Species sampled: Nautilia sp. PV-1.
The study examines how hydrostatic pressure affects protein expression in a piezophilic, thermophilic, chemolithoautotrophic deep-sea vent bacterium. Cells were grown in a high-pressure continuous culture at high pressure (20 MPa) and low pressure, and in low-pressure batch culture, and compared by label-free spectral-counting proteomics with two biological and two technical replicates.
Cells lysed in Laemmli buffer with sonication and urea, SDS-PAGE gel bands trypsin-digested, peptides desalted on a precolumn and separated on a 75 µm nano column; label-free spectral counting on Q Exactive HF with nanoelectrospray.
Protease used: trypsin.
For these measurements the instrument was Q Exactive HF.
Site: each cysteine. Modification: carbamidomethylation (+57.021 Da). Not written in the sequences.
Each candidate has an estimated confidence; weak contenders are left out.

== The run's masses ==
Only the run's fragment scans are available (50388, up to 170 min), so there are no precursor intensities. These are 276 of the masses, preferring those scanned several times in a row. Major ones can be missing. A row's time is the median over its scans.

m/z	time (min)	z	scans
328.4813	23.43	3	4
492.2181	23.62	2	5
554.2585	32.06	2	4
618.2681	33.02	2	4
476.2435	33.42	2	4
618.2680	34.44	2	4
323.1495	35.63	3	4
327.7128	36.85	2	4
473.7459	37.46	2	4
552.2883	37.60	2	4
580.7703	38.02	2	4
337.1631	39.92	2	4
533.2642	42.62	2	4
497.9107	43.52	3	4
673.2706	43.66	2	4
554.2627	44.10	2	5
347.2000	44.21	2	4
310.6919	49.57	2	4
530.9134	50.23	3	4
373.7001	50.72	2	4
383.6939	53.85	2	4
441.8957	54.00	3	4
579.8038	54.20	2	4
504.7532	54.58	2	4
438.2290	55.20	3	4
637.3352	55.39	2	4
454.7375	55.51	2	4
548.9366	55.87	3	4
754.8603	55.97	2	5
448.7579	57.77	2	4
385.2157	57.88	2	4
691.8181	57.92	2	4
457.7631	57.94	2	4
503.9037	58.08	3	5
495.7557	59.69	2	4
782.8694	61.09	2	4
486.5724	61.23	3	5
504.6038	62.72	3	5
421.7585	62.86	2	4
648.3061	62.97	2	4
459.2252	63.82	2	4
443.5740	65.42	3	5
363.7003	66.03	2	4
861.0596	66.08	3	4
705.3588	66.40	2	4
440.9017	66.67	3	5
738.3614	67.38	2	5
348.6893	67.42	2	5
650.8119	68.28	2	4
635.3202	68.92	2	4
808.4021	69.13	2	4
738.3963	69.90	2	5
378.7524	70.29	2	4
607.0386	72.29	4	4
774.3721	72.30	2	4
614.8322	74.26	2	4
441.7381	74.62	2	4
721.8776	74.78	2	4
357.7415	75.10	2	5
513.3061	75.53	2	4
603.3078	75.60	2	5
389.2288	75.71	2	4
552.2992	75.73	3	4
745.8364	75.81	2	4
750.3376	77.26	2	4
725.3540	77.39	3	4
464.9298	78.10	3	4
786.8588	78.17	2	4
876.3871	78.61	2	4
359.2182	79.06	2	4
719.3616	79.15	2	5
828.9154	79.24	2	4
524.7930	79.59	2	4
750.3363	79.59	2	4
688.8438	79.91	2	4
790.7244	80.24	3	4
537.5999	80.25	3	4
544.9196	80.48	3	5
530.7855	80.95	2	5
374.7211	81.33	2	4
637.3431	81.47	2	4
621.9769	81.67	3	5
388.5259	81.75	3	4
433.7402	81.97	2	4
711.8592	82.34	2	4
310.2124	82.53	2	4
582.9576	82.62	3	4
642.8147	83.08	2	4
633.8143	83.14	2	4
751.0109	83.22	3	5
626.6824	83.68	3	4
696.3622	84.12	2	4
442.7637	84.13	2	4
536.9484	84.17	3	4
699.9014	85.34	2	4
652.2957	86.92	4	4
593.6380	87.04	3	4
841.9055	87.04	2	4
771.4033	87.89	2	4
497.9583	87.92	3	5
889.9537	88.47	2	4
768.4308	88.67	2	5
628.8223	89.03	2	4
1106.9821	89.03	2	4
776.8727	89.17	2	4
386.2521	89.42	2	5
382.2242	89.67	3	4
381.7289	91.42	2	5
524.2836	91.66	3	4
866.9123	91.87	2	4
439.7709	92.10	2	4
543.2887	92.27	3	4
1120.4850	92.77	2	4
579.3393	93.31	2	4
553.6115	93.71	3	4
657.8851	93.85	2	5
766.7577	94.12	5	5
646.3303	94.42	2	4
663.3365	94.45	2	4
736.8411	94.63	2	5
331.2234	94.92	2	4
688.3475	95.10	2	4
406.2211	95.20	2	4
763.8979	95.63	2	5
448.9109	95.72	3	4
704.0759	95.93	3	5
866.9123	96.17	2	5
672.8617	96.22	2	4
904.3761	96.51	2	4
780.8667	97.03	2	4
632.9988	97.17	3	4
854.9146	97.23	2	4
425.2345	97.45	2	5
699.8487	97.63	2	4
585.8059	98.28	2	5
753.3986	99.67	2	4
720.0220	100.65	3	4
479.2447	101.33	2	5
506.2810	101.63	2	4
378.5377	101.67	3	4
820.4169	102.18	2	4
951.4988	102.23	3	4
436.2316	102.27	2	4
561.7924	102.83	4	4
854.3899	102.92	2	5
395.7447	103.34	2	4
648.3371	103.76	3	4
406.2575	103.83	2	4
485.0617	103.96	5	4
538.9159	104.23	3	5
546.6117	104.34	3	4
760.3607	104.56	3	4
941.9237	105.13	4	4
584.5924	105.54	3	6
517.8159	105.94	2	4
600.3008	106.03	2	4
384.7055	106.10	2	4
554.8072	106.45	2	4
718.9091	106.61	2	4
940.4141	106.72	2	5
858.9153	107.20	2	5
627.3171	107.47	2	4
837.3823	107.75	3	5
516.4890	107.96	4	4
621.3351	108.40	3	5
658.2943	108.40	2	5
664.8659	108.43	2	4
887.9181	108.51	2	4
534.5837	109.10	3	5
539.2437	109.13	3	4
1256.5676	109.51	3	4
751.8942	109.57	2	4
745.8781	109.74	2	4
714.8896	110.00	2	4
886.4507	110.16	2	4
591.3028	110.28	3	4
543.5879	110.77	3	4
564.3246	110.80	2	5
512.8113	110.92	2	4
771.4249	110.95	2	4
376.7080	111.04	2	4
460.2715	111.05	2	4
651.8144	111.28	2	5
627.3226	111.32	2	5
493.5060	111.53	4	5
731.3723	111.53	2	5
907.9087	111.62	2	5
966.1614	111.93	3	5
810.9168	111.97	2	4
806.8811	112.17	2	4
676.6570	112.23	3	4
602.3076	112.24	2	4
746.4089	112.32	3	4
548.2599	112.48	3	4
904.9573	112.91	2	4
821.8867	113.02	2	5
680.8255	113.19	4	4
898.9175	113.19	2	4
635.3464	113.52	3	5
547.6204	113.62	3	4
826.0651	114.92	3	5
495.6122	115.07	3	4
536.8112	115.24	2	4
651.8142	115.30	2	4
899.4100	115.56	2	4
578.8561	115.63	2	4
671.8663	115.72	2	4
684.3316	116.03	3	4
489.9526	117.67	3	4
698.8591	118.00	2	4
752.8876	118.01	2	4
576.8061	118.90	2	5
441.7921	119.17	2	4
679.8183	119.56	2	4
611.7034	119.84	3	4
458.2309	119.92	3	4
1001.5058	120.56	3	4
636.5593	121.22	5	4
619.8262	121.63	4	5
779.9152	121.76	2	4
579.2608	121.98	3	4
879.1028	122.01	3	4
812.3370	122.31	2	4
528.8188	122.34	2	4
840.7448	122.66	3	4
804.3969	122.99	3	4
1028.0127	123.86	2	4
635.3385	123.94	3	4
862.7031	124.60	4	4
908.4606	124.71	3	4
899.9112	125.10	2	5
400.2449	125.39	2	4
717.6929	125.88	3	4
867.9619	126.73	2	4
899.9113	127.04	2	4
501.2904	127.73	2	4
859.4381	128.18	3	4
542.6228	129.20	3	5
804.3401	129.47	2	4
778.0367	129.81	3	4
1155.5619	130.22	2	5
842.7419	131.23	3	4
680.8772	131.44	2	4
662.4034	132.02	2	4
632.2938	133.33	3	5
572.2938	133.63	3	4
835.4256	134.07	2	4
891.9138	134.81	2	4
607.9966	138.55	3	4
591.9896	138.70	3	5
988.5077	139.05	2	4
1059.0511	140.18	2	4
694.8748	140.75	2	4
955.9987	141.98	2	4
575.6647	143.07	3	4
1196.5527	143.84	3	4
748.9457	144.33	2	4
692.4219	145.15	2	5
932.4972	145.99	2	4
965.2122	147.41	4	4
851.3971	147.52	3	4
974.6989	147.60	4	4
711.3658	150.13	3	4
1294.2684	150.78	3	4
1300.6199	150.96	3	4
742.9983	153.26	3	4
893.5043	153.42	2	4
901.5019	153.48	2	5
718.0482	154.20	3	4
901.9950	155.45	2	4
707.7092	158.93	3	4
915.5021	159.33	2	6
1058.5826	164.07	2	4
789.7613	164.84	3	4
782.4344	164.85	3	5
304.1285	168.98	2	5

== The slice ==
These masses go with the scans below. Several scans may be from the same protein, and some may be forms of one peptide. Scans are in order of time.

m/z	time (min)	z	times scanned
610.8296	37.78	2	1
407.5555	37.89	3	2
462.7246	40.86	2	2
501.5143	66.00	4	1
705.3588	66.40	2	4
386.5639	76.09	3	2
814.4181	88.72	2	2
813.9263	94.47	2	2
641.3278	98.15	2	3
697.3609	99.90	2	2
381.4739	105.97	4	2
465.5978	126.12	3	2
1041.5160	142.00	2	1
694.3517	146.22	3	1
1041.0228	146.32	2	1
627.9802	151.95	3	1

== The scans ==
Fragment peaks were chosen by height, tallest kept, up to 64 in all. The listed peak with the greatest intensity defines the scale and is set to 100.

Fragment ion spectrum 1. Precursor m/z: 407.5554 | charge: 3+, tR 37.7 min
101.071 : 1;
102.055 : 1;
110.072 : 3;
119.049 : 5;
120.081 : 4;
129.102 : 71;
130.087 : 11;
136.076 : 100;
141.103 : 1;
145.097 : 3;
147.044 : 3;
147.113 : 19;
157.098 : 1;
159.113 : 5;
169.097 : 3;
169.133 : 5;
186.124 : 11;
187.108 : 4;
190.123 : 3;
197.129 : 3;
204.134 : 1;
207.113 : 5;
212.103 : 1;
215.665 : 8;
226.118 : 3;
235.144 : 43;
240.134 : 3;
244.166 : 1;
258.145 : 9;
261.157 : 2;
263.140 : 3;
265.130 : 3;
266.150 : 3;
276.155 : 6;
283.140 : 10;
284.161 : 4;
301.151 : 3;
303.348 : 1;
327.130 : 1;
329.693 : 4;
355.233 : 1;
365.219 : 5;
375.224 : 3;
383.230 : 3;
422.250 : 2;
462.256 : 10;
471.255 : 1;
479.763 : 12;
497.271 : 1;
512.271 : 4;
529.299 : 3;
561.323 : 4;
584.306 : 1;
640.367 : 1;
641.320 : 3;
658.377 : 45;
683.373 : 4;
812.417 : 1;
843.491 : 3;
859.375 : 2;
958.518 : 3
Peak labels: 102.055 (Imm-E) | 129.102 (y1-H2O) | 130.087 (y1-NH3) | 136.076 (Imm-Y) | 147.113 (y1) | 159.113 (int VS-CO) | 169.097 (int VS-H2O) | 169.133 (int PV-CO) | 186.124 (int GK) | 187.108 (int VS) | 197.129 (int PV) | 235.144 (a2) | 258.145 (y2-H2O) | 263.140 (b2) | 266.150 (int PVS-H2O) | 276.155 (y2) | 284.161 (int PVS) | 301.151 (int DGK) | 329.693 (y6^2) | 375.224 (y3) | 383.230 (int PVSV) | 422.250 (y8^2) | 462.256 (y4) | 471.255 (y9-NH3^2) | 479.763 (y9^2) | 512.271 (int PVSVE) | 529.299 (y10^2) | 561.323 (y5) | 640.367 (y6-H2O) | 658.377 (y6) | 843.491 (y8) | 958.518 (y9)
Peptide call: YVDGKPVSVEK (0.99)

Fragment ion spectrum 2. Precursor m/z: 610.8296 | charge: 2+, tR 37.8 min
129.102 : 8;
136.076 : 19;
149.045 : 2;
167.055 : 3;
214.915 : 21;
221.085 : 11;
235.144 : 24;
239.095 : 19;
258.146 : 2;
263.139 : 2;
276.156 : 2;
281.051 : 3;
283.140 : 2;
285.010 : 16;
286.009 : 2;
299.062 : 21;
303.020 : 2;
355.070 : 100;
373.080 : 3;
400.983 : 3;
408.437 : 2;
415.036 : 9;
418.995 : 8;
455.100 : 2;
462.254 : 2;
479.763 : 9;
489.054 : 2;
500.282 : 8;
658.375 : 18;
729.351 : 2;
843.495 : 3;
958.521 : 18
The same neutral mass as scan 1, in a different charge state and at about the same time. Shared peaks include that scan's b2, y2, y4, y6, y8, y9 and y9^2.
Peak labels: 129.102 (y1-H2O) | 136.076 (Imm-Y) | 235.144 (a2) | 258.146 (y2-H2O) | 263.139 (b2) | 276.156 (y2) | 462.254 (y4) | 479.763 (y9^2) | 658.375 (y6) | 843.495 (y8) | 958.521 (y9)
Peptide call: YVDGKPVSVEK (0.99)

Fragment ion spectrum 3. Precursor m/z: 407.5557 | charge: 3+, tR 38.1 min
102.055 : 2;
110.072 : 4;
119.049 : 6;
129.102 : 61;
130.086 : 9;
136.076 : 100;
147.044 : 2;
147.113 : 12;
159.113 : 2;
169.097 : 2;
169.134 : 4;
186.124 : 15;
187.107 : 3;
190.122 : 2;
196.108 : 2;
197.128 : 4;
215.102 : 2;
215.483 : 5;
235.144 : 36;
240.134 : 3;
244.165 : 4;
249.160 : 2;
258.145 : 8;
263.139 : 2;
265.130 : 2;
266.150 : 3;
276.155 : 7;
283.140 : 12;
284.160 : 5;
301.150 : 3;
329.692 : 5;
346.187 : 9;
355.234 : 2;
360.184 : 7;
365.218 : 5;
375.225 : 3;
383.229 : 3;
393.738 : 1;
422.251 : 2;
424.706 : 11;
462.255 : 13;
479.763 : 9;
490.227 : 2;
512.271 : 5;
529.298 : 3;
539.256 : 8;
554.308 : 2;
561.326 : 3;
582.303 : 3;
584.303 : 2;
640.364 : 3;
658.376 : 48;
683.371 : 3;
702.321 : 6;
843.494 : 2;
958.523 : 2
The same neutral mass as scan 2, in a different charge state and at about the same time. Recurring here: scan 2's b2, y2, y4, y6, y8, y9 and y9^2.
Peak labels: 102.055 (Imm-E) | 129.102 (y1-H2O) | 130.086 (y1-NH3) | 136.076 (Imm-Y) | 147.113 (y1) | 159.113 (int VS-CO) | 169.097 (int VS-H2O) | 169.134 (int PV-CO) | 186.124 (int GK) | 187.107 (int VS) | 197.128 (int PV) | 215.102 (int VD) | 235.144 (a2) | 258.145 (y2-H2O) | 263.139 (b2) | 266.150 (int PVS-H2O) | 276.155 (y2) | 284.160 (int PVS) | 301.150 (int DGK) | 329.692 (y6^2) | 375.225 (y3) | 383.229 (int PVSV) | 393.738 (y7^2) | 422.251 (y8^2) | 462.255 (y4) | 479.763 (y9^2) | 512.271 (int PVSVE) | 529.298 (y10^2) | 561.326 (y5) | 640.364 (y6-H2O) | 658.376 (y6) | 843.494 (y8) | 958.523 (y9)
Peptide call: YVDGKPVSVEK (0.99)

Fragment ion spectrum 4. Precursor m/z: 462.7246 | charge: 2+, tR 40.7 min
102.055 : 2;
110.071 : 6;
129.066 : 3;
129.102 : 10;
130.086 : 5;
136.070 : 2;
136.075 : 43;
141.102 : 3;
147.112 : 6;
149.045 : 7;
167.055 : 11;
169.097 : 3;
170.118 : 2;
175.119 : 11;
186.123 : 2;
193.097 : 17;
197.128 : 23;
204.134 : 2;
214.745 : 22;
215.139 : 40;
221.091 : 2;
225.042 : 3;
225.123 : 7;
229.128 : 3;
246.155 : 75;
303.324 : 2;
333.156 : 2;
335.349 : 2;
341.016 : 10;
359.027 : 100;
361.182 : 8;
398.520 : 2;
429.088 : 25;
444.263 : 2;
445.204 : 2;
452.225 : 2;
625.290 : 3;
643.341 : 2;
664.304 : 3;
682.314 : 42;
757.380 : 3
Peak labels: 102.055 (a1) | 136.075 (Imm-Y) | 175.119 (y1) | 193.097 (int GY-CO) | 215.139 (a2) | 221.091 (int GY) | 225.123 (b2-H2O) | 229.128 (y2-NH3) | 246.155 (y2) | 361.182 (y3) | 445.204 (b4-H2O) | 625.290 (y5) | 664.304 (y6-H2O) | 682.314 (y6)
Peptide call: EIGYTDAR (0.90)

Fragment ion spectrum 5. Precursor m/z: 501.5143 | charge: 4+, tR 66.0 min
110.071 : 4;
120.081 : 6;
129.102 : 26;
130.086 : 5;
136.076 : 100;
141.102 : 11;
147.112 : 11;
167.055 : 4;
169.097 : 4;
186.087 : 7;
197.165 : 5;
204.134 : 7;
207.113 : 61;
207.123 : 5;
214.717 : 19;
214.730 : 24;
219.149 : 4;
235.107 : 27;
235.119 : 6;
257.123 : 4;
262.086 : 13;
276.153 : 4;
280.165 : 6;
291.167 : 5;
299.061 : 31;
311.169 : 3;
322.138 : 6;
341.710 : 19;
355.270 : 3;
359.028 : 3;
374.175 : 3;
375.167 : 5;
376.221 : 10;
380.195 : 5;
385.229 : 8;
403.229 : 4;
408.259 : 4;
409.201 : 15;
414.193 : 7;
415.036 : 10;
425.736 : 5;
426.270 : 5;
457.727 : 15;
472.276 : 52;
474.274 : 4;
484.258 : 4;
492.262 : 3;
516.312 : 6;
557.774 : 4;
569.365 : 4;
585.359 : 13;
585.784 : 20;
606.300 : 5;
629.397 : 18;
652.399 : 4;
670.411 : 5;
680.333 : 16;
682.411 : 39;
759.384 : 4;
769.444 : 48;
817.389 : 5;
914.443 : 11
Peak labels: 110.071 (Imm-H) | 120.081 (Imm-F) | 129.102 (y1-H2O) | 130.086 (y1-NH3) | 136.076 (Imm-Y) | 147.112 (y1) | 186.087 (int GGA) | 204.134 (y2) | 257.123 (int GGAA) | 291.167 (y3) | 322.138 (int TYG) | 355.270 (b3) | 409.201 (y9^2) | 457.727 (y10^2) | 569.365 (b5) | 585.784 (y14^2) | 652.399 (b6-H2O) | 670.411 (b6) | 680.333 (y8) | 817.389 (y9) | 914.443 (y10)
Peptide call: KIIVDTYGGAAPHGGGAFSGK (0.99)

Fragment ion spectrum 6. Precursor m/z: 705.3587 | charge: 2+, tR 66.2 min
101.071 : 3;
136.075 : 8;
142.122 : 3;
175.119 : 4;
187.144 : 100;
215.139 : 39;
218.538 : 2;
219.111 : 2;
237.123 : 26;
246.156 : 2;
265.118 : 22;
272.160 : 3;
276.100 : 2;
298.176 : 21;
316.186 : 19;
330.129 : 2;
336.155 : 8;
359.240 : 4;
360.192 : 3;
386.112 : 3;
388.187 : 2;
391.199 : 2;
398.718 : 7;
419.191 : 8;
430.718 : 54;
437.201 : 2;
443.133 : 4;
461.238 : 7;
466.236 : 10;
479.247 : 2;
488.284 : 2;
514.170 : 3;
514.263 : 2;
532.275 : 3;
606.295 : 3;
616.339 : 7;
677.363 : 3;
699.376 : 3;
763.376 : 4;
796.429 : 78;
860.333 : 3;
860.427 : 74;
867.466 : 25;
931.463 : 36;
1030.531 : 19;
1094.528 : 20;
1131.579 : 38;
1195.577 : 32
Peak labels: 101.071 (Imm-Q) | 136.075 (Imm-Y) | 175.119 (y1) | 187.144 (a2) | 215.139 (b2) | 237.123 (int TY-CO) | 246.156 (y2) | 265.118 (int TY) | 276.100 (int M[Oxidation]Q) | 298.176 (b3-H2O) | 316.186 (b3) | 336.155 (int TYA) | 359.240 (y3) | 398.718 (y7-CH4SO^2) | 430.718 (y7^2) | 461.238 (b4-H2O) | 466.236 (y8^2) | 479.247 (b4) | 488.284 (y4) | 532.275 (b5-H2O) | 616.339 (y5) | 699.376 (y6-CH4SO) | 763.376 (y6) | 796.429 (y7-CH4SO) | 860.427 (y7) | 867.466 (y8-CH4SO) | 931.463 (y8) | 1030.531 (y9-CH4SO) | 1094.528 (y9) | 1131.579 (y10-CH4SO) | 1195.577 (y10)
Peptide call: TITYAPM[Oxidation]QEIAR (0.99)

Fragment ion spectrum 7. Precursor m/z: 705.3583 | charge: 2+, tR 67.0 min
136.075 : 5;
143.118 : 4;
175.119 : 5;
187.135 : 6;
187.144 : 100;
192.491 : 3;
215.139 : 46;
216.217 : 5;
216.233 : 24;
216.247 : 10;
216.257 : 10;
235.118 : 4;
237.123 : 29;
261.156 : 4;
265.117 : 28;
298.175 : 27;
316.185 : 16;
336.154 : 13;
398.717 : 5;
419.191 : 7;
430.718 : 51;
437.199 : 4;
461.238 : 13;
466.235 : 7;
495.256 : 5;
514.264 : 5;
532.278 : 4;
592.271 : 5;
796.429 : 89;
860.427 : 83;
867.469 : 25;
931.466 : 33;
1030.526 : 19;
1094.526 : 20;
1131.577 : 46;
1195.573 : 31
The same precursor as scan 6. The peaks in common include that scan's b3, y1, y7, y7^2, y8, y8^2, y9 and y10.
Peak labels: 136.075 (Imm-Y) | 175.119 (y1) | 187.144 (a2) | 215.139 (b2) | 237.123 (int TY-CO) | 265.117 (int TY) | 298.175 (b3-H2O) | 316.185 (b3) | 336.154 (int TYA) | 398.717 (y7-CH4SO^2) | 430.718 (y7^2) | 461.238 (b4-H2O) | 466.235 (y8^2) | 532.278 (b5-H2O) | 796.429 (y7-CH4SO) | 860.427 (y7) | 867.469 (y8-CH4SO) | 931.466 (y8) | 1030.526 (y9-CH4SO) | 1094.526 (y9) | 1131.577 (y10-CH4SO) | 1195.573 (y10)
Peptide call: TITYAPM[Oxidation]QEIAR (0.90)

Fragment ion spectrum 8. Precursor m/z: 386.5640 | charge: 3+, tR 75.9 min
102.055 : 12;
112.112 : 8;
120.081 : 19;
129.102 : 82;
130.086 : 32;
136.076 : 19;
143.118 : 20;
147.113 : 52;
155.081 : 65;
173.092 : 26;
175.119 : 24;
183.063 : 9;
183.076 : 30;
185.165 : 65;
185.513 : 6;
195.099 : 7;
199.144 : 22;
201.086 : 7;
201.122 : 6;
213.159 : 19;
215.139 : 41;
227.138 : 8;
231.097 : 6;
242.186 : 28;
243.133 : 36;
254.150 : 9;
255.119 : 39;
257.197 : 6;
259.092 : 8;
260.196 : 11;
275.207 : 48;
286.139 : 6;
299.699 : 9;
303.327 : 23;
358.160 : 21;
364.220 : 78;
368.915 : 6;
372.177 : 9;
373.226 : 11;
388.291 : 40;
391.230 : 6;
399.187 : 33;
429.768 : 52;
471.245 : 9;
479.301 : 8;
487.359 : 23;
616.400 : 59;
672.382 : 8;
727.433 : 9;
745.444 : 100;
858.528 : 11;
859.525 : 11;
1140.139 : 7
Peak labels: 102.055 (a1) | 129.102 (y1-H2O) | 130.086 (y1-NH3) | 147.113 (y1) | 173.092 (a2) | 183.076 (b2-H2O) | 185.165 (int VI-CO) | 201.086 (b2) | 213.159 (int VI) | 215.139 (int IE-CO) | 231.097 (int EE-CO) | 242.186 (int IK) | 243.133 (int IE) | 257.197 (y2-H2O) | 259.092 (int EE) | 275.207 (y2) | 299.699 (y5-H2O^2) | 358.160 (int EEV) | 364.220 (y6-H2O^2) | 372.177 (int IEE) | 373.226 (y6^2) | 388.291 (y3) | 429.768 (y7^2) | 471.245 (int VIEE) | 479.301 (y8^2) | 487.359 (y4) | 616.400 (y5) | 727.433 (y6-H2O) | 745.444 (y6) | 858.528 (y7) | 859.525 (y7 M+1)
Peptide call: EAVIEEVIKK (0.99)

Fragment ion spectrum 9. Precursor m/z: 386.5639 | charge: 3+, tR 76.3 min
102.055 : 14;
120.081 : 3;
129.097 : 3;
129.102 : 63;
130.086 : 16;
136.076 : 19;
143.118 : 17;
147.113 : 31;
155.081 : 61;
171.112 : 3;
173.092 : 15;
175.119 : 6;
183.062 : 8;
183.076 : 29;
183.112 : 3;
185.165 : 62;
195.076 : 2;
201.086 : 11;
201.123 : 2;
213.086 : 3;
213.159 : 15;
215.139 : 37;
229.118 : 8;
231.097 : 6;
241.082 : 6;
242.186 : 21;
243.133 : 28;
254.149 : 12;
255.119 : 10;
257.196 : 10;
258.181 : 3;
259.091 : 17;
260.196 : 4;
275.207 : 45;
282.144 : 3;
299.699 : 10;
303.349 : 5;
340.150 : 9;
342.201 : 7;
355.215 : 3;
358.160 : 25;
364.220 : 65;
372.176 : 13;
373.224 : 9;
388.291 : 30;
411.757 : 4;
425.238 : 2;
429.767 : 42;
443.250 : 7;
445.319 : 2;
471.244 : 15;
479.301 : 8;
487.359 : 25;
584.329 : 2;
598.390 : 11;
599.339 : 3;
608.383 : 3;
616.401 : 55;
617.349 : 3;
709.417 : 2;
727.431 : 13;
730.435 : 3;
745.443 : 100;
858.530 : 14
The same precursor as scan 8 and at about the same time. Recurring here: scan 8's y3, y4, y5, y6, y6^2, y7, y7^2 and y8^2.
Peak labels: 102.055 (a1) | 129.102 (y1-H2O) | 130.086 (y1-NH3) | 143.118 (int AV-CO) | 147.113 (y1) | 171.112 (int AV) | 173.092 (a2) | 183.076 (b2-H2O) | 185.165 (int VI-CO) | 201.086 (b2) | 201.123 (int EV-CO) | 213.159 (int VI) | 215.139 (int IE-CO) | 229.118 (int EV) | 231.097 (int EE-CO) | 241.082 (int EE-H2O) | 242.186 (int IK) | 243.133 (int IE) | 257.196 (y2-H2O) | 258.181 (y2-NH3) | 259.091 (int EE) | 275.207 (y2) | 282.144 (b3-H2O) | 299.699 (y5-H2O^2) | 340.150 (int EEV-H2O) | 342.201 (int VIE) | 358.160 (int EEV) | 364.220 (y6-H2O^2) | 372.176 (int IEE) | 373.224 (y6^2) | 388.291 (y3) | 429.767 (y7^2) | 471.244 (int VIEE) | 479.301 (y8^2) | 487.359 (y4) | 598.390 (y5-H2O) | 616.401 (y5) | 727.431 (y6-H2O) | 745.443 (y6) | 858.530 (y7)
Peptide call: EAVIEEVIKK (0.99)

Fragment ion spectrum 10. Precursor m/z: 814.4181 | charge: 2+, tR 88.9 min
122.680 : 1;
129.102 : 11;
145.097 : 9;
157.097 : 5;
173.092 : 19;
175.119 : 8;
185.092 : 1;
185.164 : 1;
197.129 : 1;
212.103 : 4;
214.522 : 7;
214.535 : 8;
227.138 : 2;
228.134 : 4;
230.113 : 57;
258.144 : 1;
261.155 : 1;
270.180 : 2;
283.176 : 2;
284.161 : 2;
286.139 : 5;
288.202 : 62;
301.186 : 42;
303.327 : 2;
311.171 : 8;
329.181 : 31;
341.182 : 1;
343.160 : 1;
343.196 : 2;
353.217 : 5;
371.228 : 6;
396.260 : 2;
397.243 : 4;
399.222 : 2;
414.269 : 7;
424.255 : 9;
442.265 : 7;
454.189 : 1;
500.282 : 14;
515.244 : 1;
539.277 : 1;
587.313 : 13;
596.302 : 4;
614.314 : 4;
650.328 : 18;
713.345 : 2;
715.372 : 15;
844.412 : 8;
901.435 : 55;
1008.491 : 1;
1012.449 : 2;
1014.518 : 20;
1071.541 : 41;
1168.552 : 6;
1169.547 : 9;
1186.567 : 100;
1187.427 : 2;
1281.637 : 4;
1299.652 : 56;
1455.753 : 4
Peak labels: 129.102 (int GV-CO) | 145.097 (a2) | 157.097 (int GV) | 173.092 (b2) | 175.119 (y1) | 185.092 (int SP) | 212.103 (b3-H2O) | 228.134 (int AGV) | 230.113 (b3) | 270.180 (int GVL) | 286.139 (int LN[Deamidated]G) | 288.202 (y2) | 301.186 (a4) | 311.171 (b4-H2O) | 329.181 (b4) | 343.160 (int N[Deamidated]GIG) | 399.222 (int LN[Deamidated]GI) | 414.269 (a5) | 424.255 (b5-H2O) | 442.265 (b5) | 500.282 (y4) | 539.277 (b6-H2O) | 587.313 (y5) | 596.302 (b7-H2O) | 614.314 (b7) | 650.328 (y12^2) | 715.372 (y6) | 844.412 (y7) | 901.435 (y8) | 1014.518 (y9) | 1071.541 (y10) | 1168.552 (y11-H2O) | 1169.547 (y11-NH3) | 1186.567 (y11) | 1281.637 (y12-H2O) | 1299.652 (y12) | 1455.753 (y14)
Peptide call: TAGVLN[Deamidated]GIGEQSPDIR (0.99)

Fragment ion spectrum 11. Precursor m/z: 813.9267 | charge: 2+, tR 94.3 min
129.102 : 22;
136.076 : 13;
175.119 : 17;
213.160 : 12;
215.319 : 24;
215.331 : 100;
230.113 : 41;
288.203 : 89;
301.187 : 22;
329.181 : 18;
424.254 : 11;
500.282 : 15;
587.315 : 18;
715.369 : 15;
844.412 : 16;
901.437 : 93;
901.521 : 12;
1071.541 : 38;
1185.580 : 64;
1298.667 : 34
Against scan 10, this peptide measures about 0.98 Da lighter. Shared peaks include scan 10's y1, y2, y4, y5, y6, y7, y8 and y10. Moved by the same mass: scan 10's y11 to 1185.580, y12 to 1298.667.
Peak labels: 175.119 (y1) | 213.160 (int VL) | 230.113 (b3) | 288.203 (y2) | 301.187 (a4) | 329.181 (b4) | 424.254 (b5-H2O) | 500.282 (y4) | 587.315 (y5) | 715.369 (y6) | 844.412 (y7) | 901.437 (y8) | 1071.541 (y10) | 1185.580 (y11) | 1298.667 (y12)
Peptide call: TAGVLNGIGEQSPDIR (0.99)

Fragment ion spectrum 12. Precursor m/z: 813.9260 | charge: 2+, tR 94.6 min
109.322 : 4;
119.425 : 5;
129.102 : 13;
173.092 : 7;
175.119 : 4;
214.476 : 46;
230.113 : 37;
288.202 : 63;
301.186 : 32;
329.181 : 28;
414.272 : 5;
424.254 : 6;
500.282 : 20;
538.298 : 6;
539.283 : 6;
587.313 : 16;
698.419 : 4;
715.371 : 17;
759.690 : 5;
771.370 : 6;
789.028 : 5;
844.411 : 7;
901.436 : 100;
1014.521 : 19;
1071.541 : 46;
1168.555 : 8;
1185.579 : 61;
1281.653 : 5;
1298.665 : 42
Same precursor as scan 11 and at about the same time. The peaks in common include scan 11's y4, y5, y6, y7, y8, y10, y11 and y12.
Peak labels: 173.092 (b2) | 175.119 (y1) | 230.113 (b3) | 288.202 (y2) | 301.186 (a4) | 329.181 (b4) | 424.254 (b5-H2O) | 500.282 (y4) | 538.298 (b6-H2O) | 539.283 (b6-NH3) | 587.313 (y5) | 715.371 (y6) | 844.411 (y7) | 901.436 (y8) | 1014.521 (y9) | 1071.541 (y10) | 1168.555 (y11-NH3) | 1185.579 (y11) | 1298.665 (y12)
Peptide call: TAGVLNGIGEQSPDIR (0.99)

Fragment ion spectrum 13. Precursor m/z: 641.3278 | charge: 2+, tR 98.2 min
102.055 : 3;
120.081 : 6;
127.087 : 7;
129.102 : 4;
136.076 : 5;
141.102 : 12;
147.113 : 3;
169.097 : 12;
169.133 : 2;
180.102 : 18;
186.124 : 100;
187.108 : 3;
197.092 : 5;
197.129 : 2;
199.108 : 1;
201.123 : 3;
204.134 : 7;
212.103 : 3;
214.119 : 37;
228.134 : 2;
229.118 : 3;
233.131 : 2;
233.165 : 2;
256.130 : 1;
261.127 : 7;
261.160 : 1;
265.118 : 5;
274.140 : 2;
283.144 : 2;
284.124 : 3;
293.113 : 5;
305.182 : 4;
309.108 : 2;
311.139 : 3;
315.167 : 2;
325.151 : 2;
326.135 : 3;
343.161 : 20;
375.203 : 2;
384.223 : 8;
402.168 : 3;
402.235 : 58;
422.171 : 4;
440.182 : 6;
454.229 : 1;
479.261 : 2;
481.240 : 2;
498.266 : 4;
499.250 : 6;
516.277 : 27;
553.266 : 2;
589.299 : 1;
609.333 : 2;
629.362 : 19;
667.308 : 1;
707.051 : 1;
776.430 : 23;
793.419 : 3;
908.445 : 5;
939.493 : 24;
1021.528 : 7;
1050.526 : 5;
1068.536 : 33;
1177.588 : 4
Peak labels: 102.055 (Imm-E) | 120.081 (Imm-F) | 129.102 (y1-H2O) | 136.076 (Imm-Y) | 147.113 (y1) | 186.124 (a2) | 187.108 (y2-NH3) | 197.092 (b2-NH3) | 199.108 (int PT) | 201.123 (int VE-CO) | 204.134 (y2) | 212.103 (int NP) | 214.119 (b2) | 228.134 (int IN) | 229.118 (int VE) | 233.165 (int FI-CO) | 256.130 (int PTG) | 261.160 (int FI) | 265.118 (int EY-CO) | 283.144 (int YF-CO) | 293.113 (int EY) | 305.182 (y3) | 311.139 (int YF) | 315.167 (a3) | 325.151 (b3-H2O) | 326.135 (b3-NH3) | 343.161 (b3) | 375.203 (int FIN) | 384.223 (y4-H2O) | 402.235 (y4) | 422.171 (int EYF-H2O) | 440.182 (int EYF) | 498.266 (y5-H2O) | 499.250 (y5-NH3) | 516.277 (y5) | 553.266 (int EYFI) | 629.362 (y6) | 776.430 (y7) | 939.493 (y8) | 1050.526 (y9-H2O) | 1068.536 (y9)
Peptide call: NVEYFINPTGK (0.99)

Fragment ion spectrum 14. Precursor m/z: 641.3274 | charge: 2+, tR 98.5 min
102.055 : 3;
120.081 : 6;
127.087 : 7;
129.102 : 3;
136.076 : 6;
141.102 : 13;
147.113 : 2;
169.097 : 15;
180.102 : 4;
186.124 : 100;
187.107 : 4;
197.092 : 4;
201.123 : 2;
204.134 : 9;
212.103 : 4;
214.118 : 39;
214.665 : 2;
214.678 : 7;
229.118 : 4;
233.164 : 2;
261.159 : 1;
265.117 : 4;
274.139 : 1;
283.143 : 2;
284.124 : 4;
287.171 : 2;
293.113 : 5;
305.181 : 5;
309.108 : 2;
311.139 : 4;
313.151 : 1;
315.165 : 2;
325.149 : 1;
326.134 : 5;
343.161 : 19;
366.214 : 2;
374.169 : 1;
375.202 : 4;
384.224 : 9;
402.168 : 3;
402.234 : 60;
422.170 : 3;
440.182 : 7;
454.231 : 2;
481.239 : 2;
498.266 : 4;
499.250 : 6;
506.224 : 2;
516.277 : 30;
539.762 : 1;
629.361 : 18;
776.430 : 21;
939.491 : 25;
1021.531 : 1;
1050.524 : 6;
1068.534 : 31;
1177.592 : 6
Same precursor as scan 13 and at about the same time. Shared peaks include that scan's y2, y3, y4, y5, y6, y7, y8 and y9.
Peak labels: 102.055 (Imm-E) | 120.081 (Imm-F) | 129.102 (y1-H2O) | 136.076 (Imm-Y) | 147.113 (y1) | 186.124 (a2) | 187.107 (y2-NH3) | 197.092 (b2-NH3) | 201.123 (int VE-CO) | 204.134 (y2) | 212.103 (int NP) | 214.118 (b2) | 229.118 (int VE) | 233.164 (int FI-CO) | 261.159 (int FI) | 265.117 (int EY-CO) | 283.143 (int YF-CO) | 287.171 (y3-H2O) | 293.113 (int EY) | 305.181 (y3) | 311.139 (int YF) | 313.151 (int NPT) | 315.165 (a3) | 325.149 (b3-H2O) | 326.134 (b3-NH3) | 343.161 (b3) | 375.202 (int FIN) | 384.224 (y4-H2O) | 402.234 (y4) | 422.170 (int EYF-H2O) | 440.182 (int EYF) | 498.266 (y5-H2O) | 499.250 (y5-NH3) | 506.224 (b4) | 516.277 (y5) | 629.361 (y6) | 776.430 (y7) | 939.491 (y8) | 1050.524 (y9-H2O) | 1068.534 (y9)
Peptide call: NVEYFINPTGK (0.99)

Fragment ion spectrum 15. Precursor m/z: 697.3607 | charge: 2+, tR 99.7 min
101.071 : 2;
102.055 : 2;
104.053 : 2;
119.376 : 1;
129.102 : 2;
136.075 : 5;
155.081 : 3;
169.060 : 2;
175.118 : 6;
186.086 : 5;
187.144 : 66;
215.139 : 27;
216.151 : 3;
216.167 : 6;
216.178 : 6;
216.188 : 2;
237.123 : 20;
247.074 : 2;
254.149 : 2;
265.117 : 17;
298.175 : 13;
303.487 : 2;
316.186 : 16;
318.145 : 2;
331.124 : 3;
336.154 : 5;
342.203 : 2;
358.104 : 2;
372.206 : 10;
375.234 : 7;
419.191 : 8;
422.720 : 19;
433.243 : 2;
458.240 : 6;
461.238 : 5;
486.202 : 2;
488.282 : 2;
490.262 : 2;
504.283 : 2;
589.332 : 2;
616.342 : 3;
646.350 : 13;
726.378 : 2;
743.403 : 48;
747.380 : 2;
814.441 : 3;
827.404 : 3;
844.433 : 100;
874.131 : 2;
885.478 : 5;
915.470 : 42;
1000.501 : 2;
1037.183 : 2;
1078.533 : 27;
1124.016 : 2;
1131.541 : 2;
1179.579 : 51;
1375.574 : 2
Against scan 7, this peptide measures about 16.00 Da lighter. Recurring here: that scan's b2, b3 and y1. Shifted by that mass, divided by the ion's charge: that scan's y7 to 844.433, y7^2 to 422.720, y8 to 915.470, y8^2 to 458.240, y9 to 1078.533.
Peak labels: 101.071 (Imm-Q) | 102.055 (Imm-E) | 104.053 (Imm-M) | 136.075 (Imm-Y) | 175.118 (y1) | 187.144 (a2) | 215.139 (b2) | 237.123 (int TY-CO) | 265.117 (int TY) | 298.175 (b3-H2O) | 316.186 (b3) | 318.145 (int TYA-H2O) | 336.154 (int TYA) | 422.720 (y7^2) | 458.240 (y8^2) | 461.238 (b4-H2O) | 486.202 (int PMQE) | 488.282 (y4) | 616.342 (y5) | 747.380 (y6) | 827.404 (y7-NH3) | 844.433 (y7) | 915.470 (y8) | 1078.533 (y9) | 1131.541 (b10-NH3) | 1179.579 (y10)
Peptide call: TITYAPMQEIAR (0.99)

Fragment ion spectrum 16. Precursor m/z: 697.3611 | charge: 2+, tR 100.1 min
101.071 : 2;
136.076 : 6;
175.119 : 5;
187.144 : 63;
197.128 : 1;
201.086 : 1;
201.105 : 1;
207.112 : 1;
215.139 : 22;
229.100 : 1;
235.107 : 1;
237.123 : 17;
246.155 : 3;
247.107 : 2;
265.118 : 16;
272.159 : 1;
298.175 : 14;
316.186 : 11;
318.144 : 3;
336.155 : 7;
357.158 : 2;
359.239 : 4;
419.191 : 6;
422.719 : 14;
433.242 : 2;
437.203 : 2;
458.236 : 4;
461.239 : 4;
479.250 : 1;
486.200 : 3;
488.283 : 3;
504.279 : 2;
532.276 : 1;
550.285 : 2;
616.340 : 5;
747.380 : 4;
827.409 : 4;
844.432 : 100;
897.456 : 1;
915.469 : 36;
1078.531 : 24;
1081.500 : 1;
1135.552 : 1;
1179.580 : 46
The same precursor as scan 15 and at about the same time. Shared peaks include scan 15's y5, y6, y7, y7^2, y8, y8^2, y9 and y10.
Peak labels: 101.071 (Imm-Q) | 136.076 (Imm-Y) | 175.119 (y1) | 187.144 (a2) | 197.128 (b2-H2O) | 201.105 (int PM-CO) | 207.112 (int YA-CO) | 215.139 (b2) | 229.100 (int PM) | 235.107 (int YA) | 237.123 (int TY-CO) | 246.155 (y2) | 247.107 (int TY-H2O) | 265.118 (int TY) | 298.175 (b3-H2O) | 316.186 (b3) | 318.144 (int TYA-H2O) | 336.155 (int TYA) | 357.158 (int PMQ) | 359.239 (y3) | 422.719 (y7^2) | 458.236 (y8^2) | 461.239 (b4-H2O) | 479.250 (b4) | 486.200 (int PMQE) | 488.283 (y4) | 532.276 (b5-H2O) | 550.285 (b5) | 616.340 (y5) | 747.380 (y6) | 827.409 (y7-NH3) | 844.432 (y7) | 897.456 (y8-H2O) | 915.469 (y8) | 1078.531 (y9) | 1179.580 (y10)
Peptide call: TITYAPMQEIAR (0.99)

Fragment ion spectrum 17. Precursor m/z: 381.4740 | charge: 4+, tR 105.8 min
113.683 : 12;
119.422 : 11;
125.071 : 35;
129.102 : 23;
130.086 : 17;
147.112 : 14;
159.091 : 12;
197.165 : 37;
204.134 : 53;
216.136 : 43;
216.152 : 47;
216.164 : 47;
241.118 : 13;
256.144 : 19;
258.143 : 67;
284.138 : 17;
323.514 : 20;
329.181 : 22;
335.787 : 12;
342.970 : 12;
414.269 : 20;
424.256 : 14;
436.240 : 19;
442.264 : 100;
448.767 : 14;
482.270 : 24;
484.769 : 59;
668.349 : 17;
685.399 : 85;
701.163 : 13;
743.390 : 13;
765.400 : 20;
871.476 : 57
Peak labels: 129.102 (y1-H2O) | 130.086 (y1-NH3) | 147.112 (y1) | 159.091 (Imm-W) | 204.134 (y2) | 241.118 (b2-NH3) | 256.144 (int PW-CO) | 258.143 (b2) | 284.138 (int PW) | 323.514 (y8^3) | 329.181 (b3) | 414.269 (a4) | 424.256 (b4-H2O) | 436.240 (y7^2) | 442.264 (b4) | 482.270 (int LRPD) | 484.769 (y8^2) | 685.399 (y6) | 765.400 (int PWLRPD) | 871.476 (y7)
Peptide call: KEAIIPWLRPDGK (0.99)

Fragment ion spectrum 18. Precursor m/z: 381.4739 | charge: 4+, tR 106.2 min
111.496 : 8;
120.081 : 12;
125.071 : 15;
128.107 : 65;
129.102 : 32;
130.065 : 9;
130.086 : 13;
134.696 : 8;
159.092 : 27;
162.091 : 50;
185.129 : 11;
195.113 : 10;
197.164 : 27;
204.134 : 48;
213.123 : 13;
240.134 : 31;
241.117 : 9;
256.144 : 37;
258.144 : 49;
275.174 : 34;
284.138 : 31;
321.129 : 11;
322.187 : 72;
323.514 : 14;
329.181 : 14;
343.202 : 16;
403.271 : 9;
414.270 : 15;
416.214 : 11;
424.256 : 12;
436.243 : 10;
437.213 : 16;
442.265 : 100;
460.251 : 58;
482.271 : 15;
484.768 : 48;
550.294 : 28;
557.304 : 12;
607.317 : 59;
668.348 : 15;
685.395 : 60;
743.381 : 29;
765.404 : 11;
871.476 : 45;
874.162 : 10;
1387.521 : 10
The same precursor as scan 17 and at about the same time. Shared peaks include scan 17's b3, b4, y2, y6, y7, y7^2, y8^2 and y8^3.
Peak labels: 129.102 (y1-H2O) | 130.086 (y1-NH3) | 159.092 (Imm-W) | 185.129 (int AI) | 204.134 (y2) | 213.123 (b4-NH3^2) | 240.134 (b2-H2O) | 241.117 (b2-NH3) | 256.144 (int PW-CO) | 258.144 (b2) | 284.138 (int PW) | 323.514 (y8^3) | 329.181 (b3) | 343.202 (y6^2) | 414.270 (a4) | 416.214 (y4) | 424.256 (b4-H2O) | 436.243 (y7^2) | 442.265 (b4) | 482.271 (int LRPD) | 484.768 (y8^2) | 685.395 (y6) | 765.404 (int PWLRPD) | 871.476 (y7)
Peptide call: KEAIIPWLRPDGK (0.99)

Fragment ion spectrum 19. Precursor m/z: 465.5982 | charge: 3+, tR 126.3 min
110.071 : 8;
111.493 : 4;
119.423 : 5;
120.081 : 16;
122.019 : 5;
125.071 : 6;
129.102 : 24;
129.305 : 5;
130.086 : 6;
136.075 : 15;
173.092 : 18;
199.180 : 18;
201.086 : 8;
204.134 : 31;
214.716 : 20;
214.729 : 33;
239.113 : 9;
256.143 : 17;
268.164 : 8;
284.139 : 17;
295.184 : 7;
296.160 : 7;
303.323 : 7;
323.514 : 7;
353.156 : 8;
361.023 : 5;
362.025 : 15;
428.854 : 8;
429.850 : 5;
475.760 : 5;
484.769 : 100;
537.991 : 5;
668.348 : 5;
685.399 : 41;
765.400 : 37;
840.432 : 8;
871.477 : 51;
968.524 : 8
Compared with scan 18, the neutral mass is about 128.09 Da lighter. Shared peaks include scan 18's y2, y6, y7 and y8^2. Shifted by that mass: scan 18's b3 to 201.086 (b2 here).
Peak labels: 129.102 (y1-H2O) | 130.086 (y1-NH3) | 173.092 (a2) | 201.086 (b2) | 204.134 (y2) | 256.143 (int PW-CO) | 284.139 (int PW) | 296.160 (b3-H2O) | 475.760 (y8-H2O^2) | 484.769 (y8^2) | 685.399 (y6) | 765.400 (int PWLRPD) | 871.477 (y7) | 968.524 (y8)
Peptide call: EAIIPWLRPDGK (0.90)

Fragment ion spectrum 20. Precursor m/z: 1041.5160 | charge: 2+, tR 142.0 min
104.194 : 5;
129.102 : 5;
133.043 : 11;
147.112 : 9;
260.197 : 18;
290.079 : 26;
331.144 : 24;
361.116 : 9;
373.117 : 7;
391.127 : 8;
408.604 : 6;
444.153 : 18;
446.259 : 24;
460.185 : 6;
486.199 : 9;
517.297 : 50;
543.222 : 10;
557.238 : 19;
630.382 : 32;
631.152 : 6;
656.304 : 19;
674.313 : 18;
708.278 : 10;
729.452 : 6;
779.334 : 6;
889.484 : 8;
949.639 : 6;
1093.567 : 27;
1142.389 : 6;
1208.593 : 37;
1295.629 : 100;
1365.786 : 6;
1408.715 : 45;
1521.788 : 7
Peak labels: 129.102 (y1-H2O) | 133.043 (Imm-C(cam)) | 147.112 (y1) | 260.197 (y2) | 290.079 (int CE) | 331.144 (b3) | 361.116 (int ACE) | 373.117 (int CET-H2O) | 391.127 (int CET) | 446.259 (y4) | 460.185 (b4) | 517.297 (y5) | 543.222 (b5-H2O) | 630.382 (y6) | 656.304 (b6-H2O) | 674.313 (b6) | 729.452 (y7) | 889.484 (y8) | 1093.567 (y10) | 1208.593 (y11) | 1295.629 (y12) | 1408.715 (y13) | 1521.788 (y14)
Peptide call: VACETLLSN[Deamidated]GFCVIAGELK (0.99)

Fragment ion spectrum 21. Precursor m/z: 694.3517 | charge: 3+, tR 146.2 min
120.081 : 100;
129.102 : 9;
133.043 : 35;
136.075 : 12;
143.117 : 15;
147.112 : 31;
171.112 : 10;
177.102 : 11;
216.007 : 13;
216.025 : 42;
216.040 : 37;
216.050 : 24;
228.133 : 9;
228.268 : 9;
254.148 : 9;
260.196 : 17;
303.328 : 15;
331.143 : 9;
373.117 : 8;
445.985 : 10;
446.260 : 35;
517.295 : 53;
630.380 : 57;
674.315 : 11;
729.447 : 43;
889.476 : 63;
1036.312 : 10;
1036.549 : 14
Compared with scan 20, the neutral mass is about 0.98 Da lighter. Recurring here: that scan's b6, y1, y2, y4, y5, y6, y7 and y8.
Peak labels: 120.081 (Imm-F) | 129.102 (y1-H2O) | 133.043 (Imm-C(cam)) | 143.117 (a2) | 147.112 (y1) | 171.112 (b2) | 260.196 (y2) | 331.143 (b3) | 446.260 (y4) | 517.295 (y5) | 630.380 (y6) | 674.315 (b6) | 729.447 (y7) | 889.476 (y8) | 1036.549 (y9)
Peptide call: VACETLLSNGFCVIAGELK (0.99)

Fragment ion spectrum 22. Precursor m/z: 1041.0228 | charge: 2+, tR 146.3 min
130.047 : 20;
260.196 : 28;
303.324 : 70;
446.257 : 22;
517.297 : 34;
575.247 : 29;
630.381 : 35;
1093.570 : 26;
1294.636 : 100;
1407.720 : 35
The same neutral mass as scan 21, in a different charge state and at about the same time. Shared peaks include that scan's y2, y4, y5 and y6.
Peak labels: 260.196 (y2) | 446.257 (y4) | 517.297 (y5) | 630.381 (y6) | 1093.570 (y10) | 1294.636 (y12) | 1407.720 (y13)
Peptide call: VACETLLSNGFCVIAGELK (0.90)

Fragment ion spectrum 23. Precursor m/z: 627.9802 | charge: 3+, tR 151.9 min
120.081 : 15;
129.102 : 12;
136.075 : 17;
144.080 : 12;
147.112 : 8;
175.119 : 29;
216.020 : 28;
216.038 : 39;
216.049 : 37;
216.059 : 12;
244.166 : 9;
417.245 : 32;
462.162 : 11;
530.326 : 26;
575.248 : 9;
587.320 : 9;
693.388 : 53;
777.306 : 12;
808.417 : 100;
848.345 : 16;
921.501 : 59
Peak labels: 136.075 (Imm-Y) | 175.119 (y1) | 417.245 (y3) | 462.162 (b4) | 530.326 (y4) | 575.248 (b5) | 693.388 (y5) | 777.306 (b7) | 808.417 (y6) | 848.345 (b8) | 921.501 (y7)
Peptide call: M[Oxidation]ADQISDAILDYIIER (0.99)

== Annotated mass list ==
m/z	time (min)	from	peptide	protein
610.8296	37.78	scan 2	YVDGKPVSVEK	metK
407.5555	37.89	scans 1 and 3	YVDGKPVSVEK	metK
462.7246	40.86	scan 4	EIGYTDAR	metK
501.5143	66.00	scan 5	KIIVDTYGGAAPHGGGAFSGK	metK
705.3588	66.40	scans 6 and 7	TITYAPM[Oxidation]QEIAR	metK
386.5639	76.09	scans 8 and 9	EAVIEEVIKK	metK
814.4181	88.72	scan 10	TAGVLN[Deamidated]GIGEQSPDIR	metK
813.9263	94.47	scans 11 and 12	TAGVLNGIGEQSPDIR	metK
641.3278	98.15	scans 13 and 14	NVEYFINPTGK	metK
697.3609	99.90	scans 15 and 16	TITYAPMQEIAR	metK
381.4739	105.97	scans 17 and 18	KEAIIPWLRPDGK	metK
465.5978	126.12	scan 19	EAIIPWLRPDGK	metK
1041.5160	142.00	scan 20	VACETLLSN[Deamidated]GFCVIAGELK	metK
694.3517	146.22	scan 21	VACETLLSNGFCVIAGELK	metK
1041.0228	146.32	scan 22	VACETLLSNGFCVIAGELK	metK
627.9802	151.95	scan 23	M[Oxidation]ADQISDAILDYIIER	metK

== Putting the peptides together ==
- Scans 1, 2, 3, 4, 5, 6, 7, 8, 9, 10, 11, 12, 13, 14, 15, 16, 17, 18, 19, 20, 21, 22 and 23: 11 peptides of S-adenosylmethionine synthase (metK, B9L8D3, Nautilia profundicola). These scans cover residues 19-34, 40-70, 75-82, 89-104, 152-164, 171-181, 199-208, 218-228 and 244-264 of its 382 residues.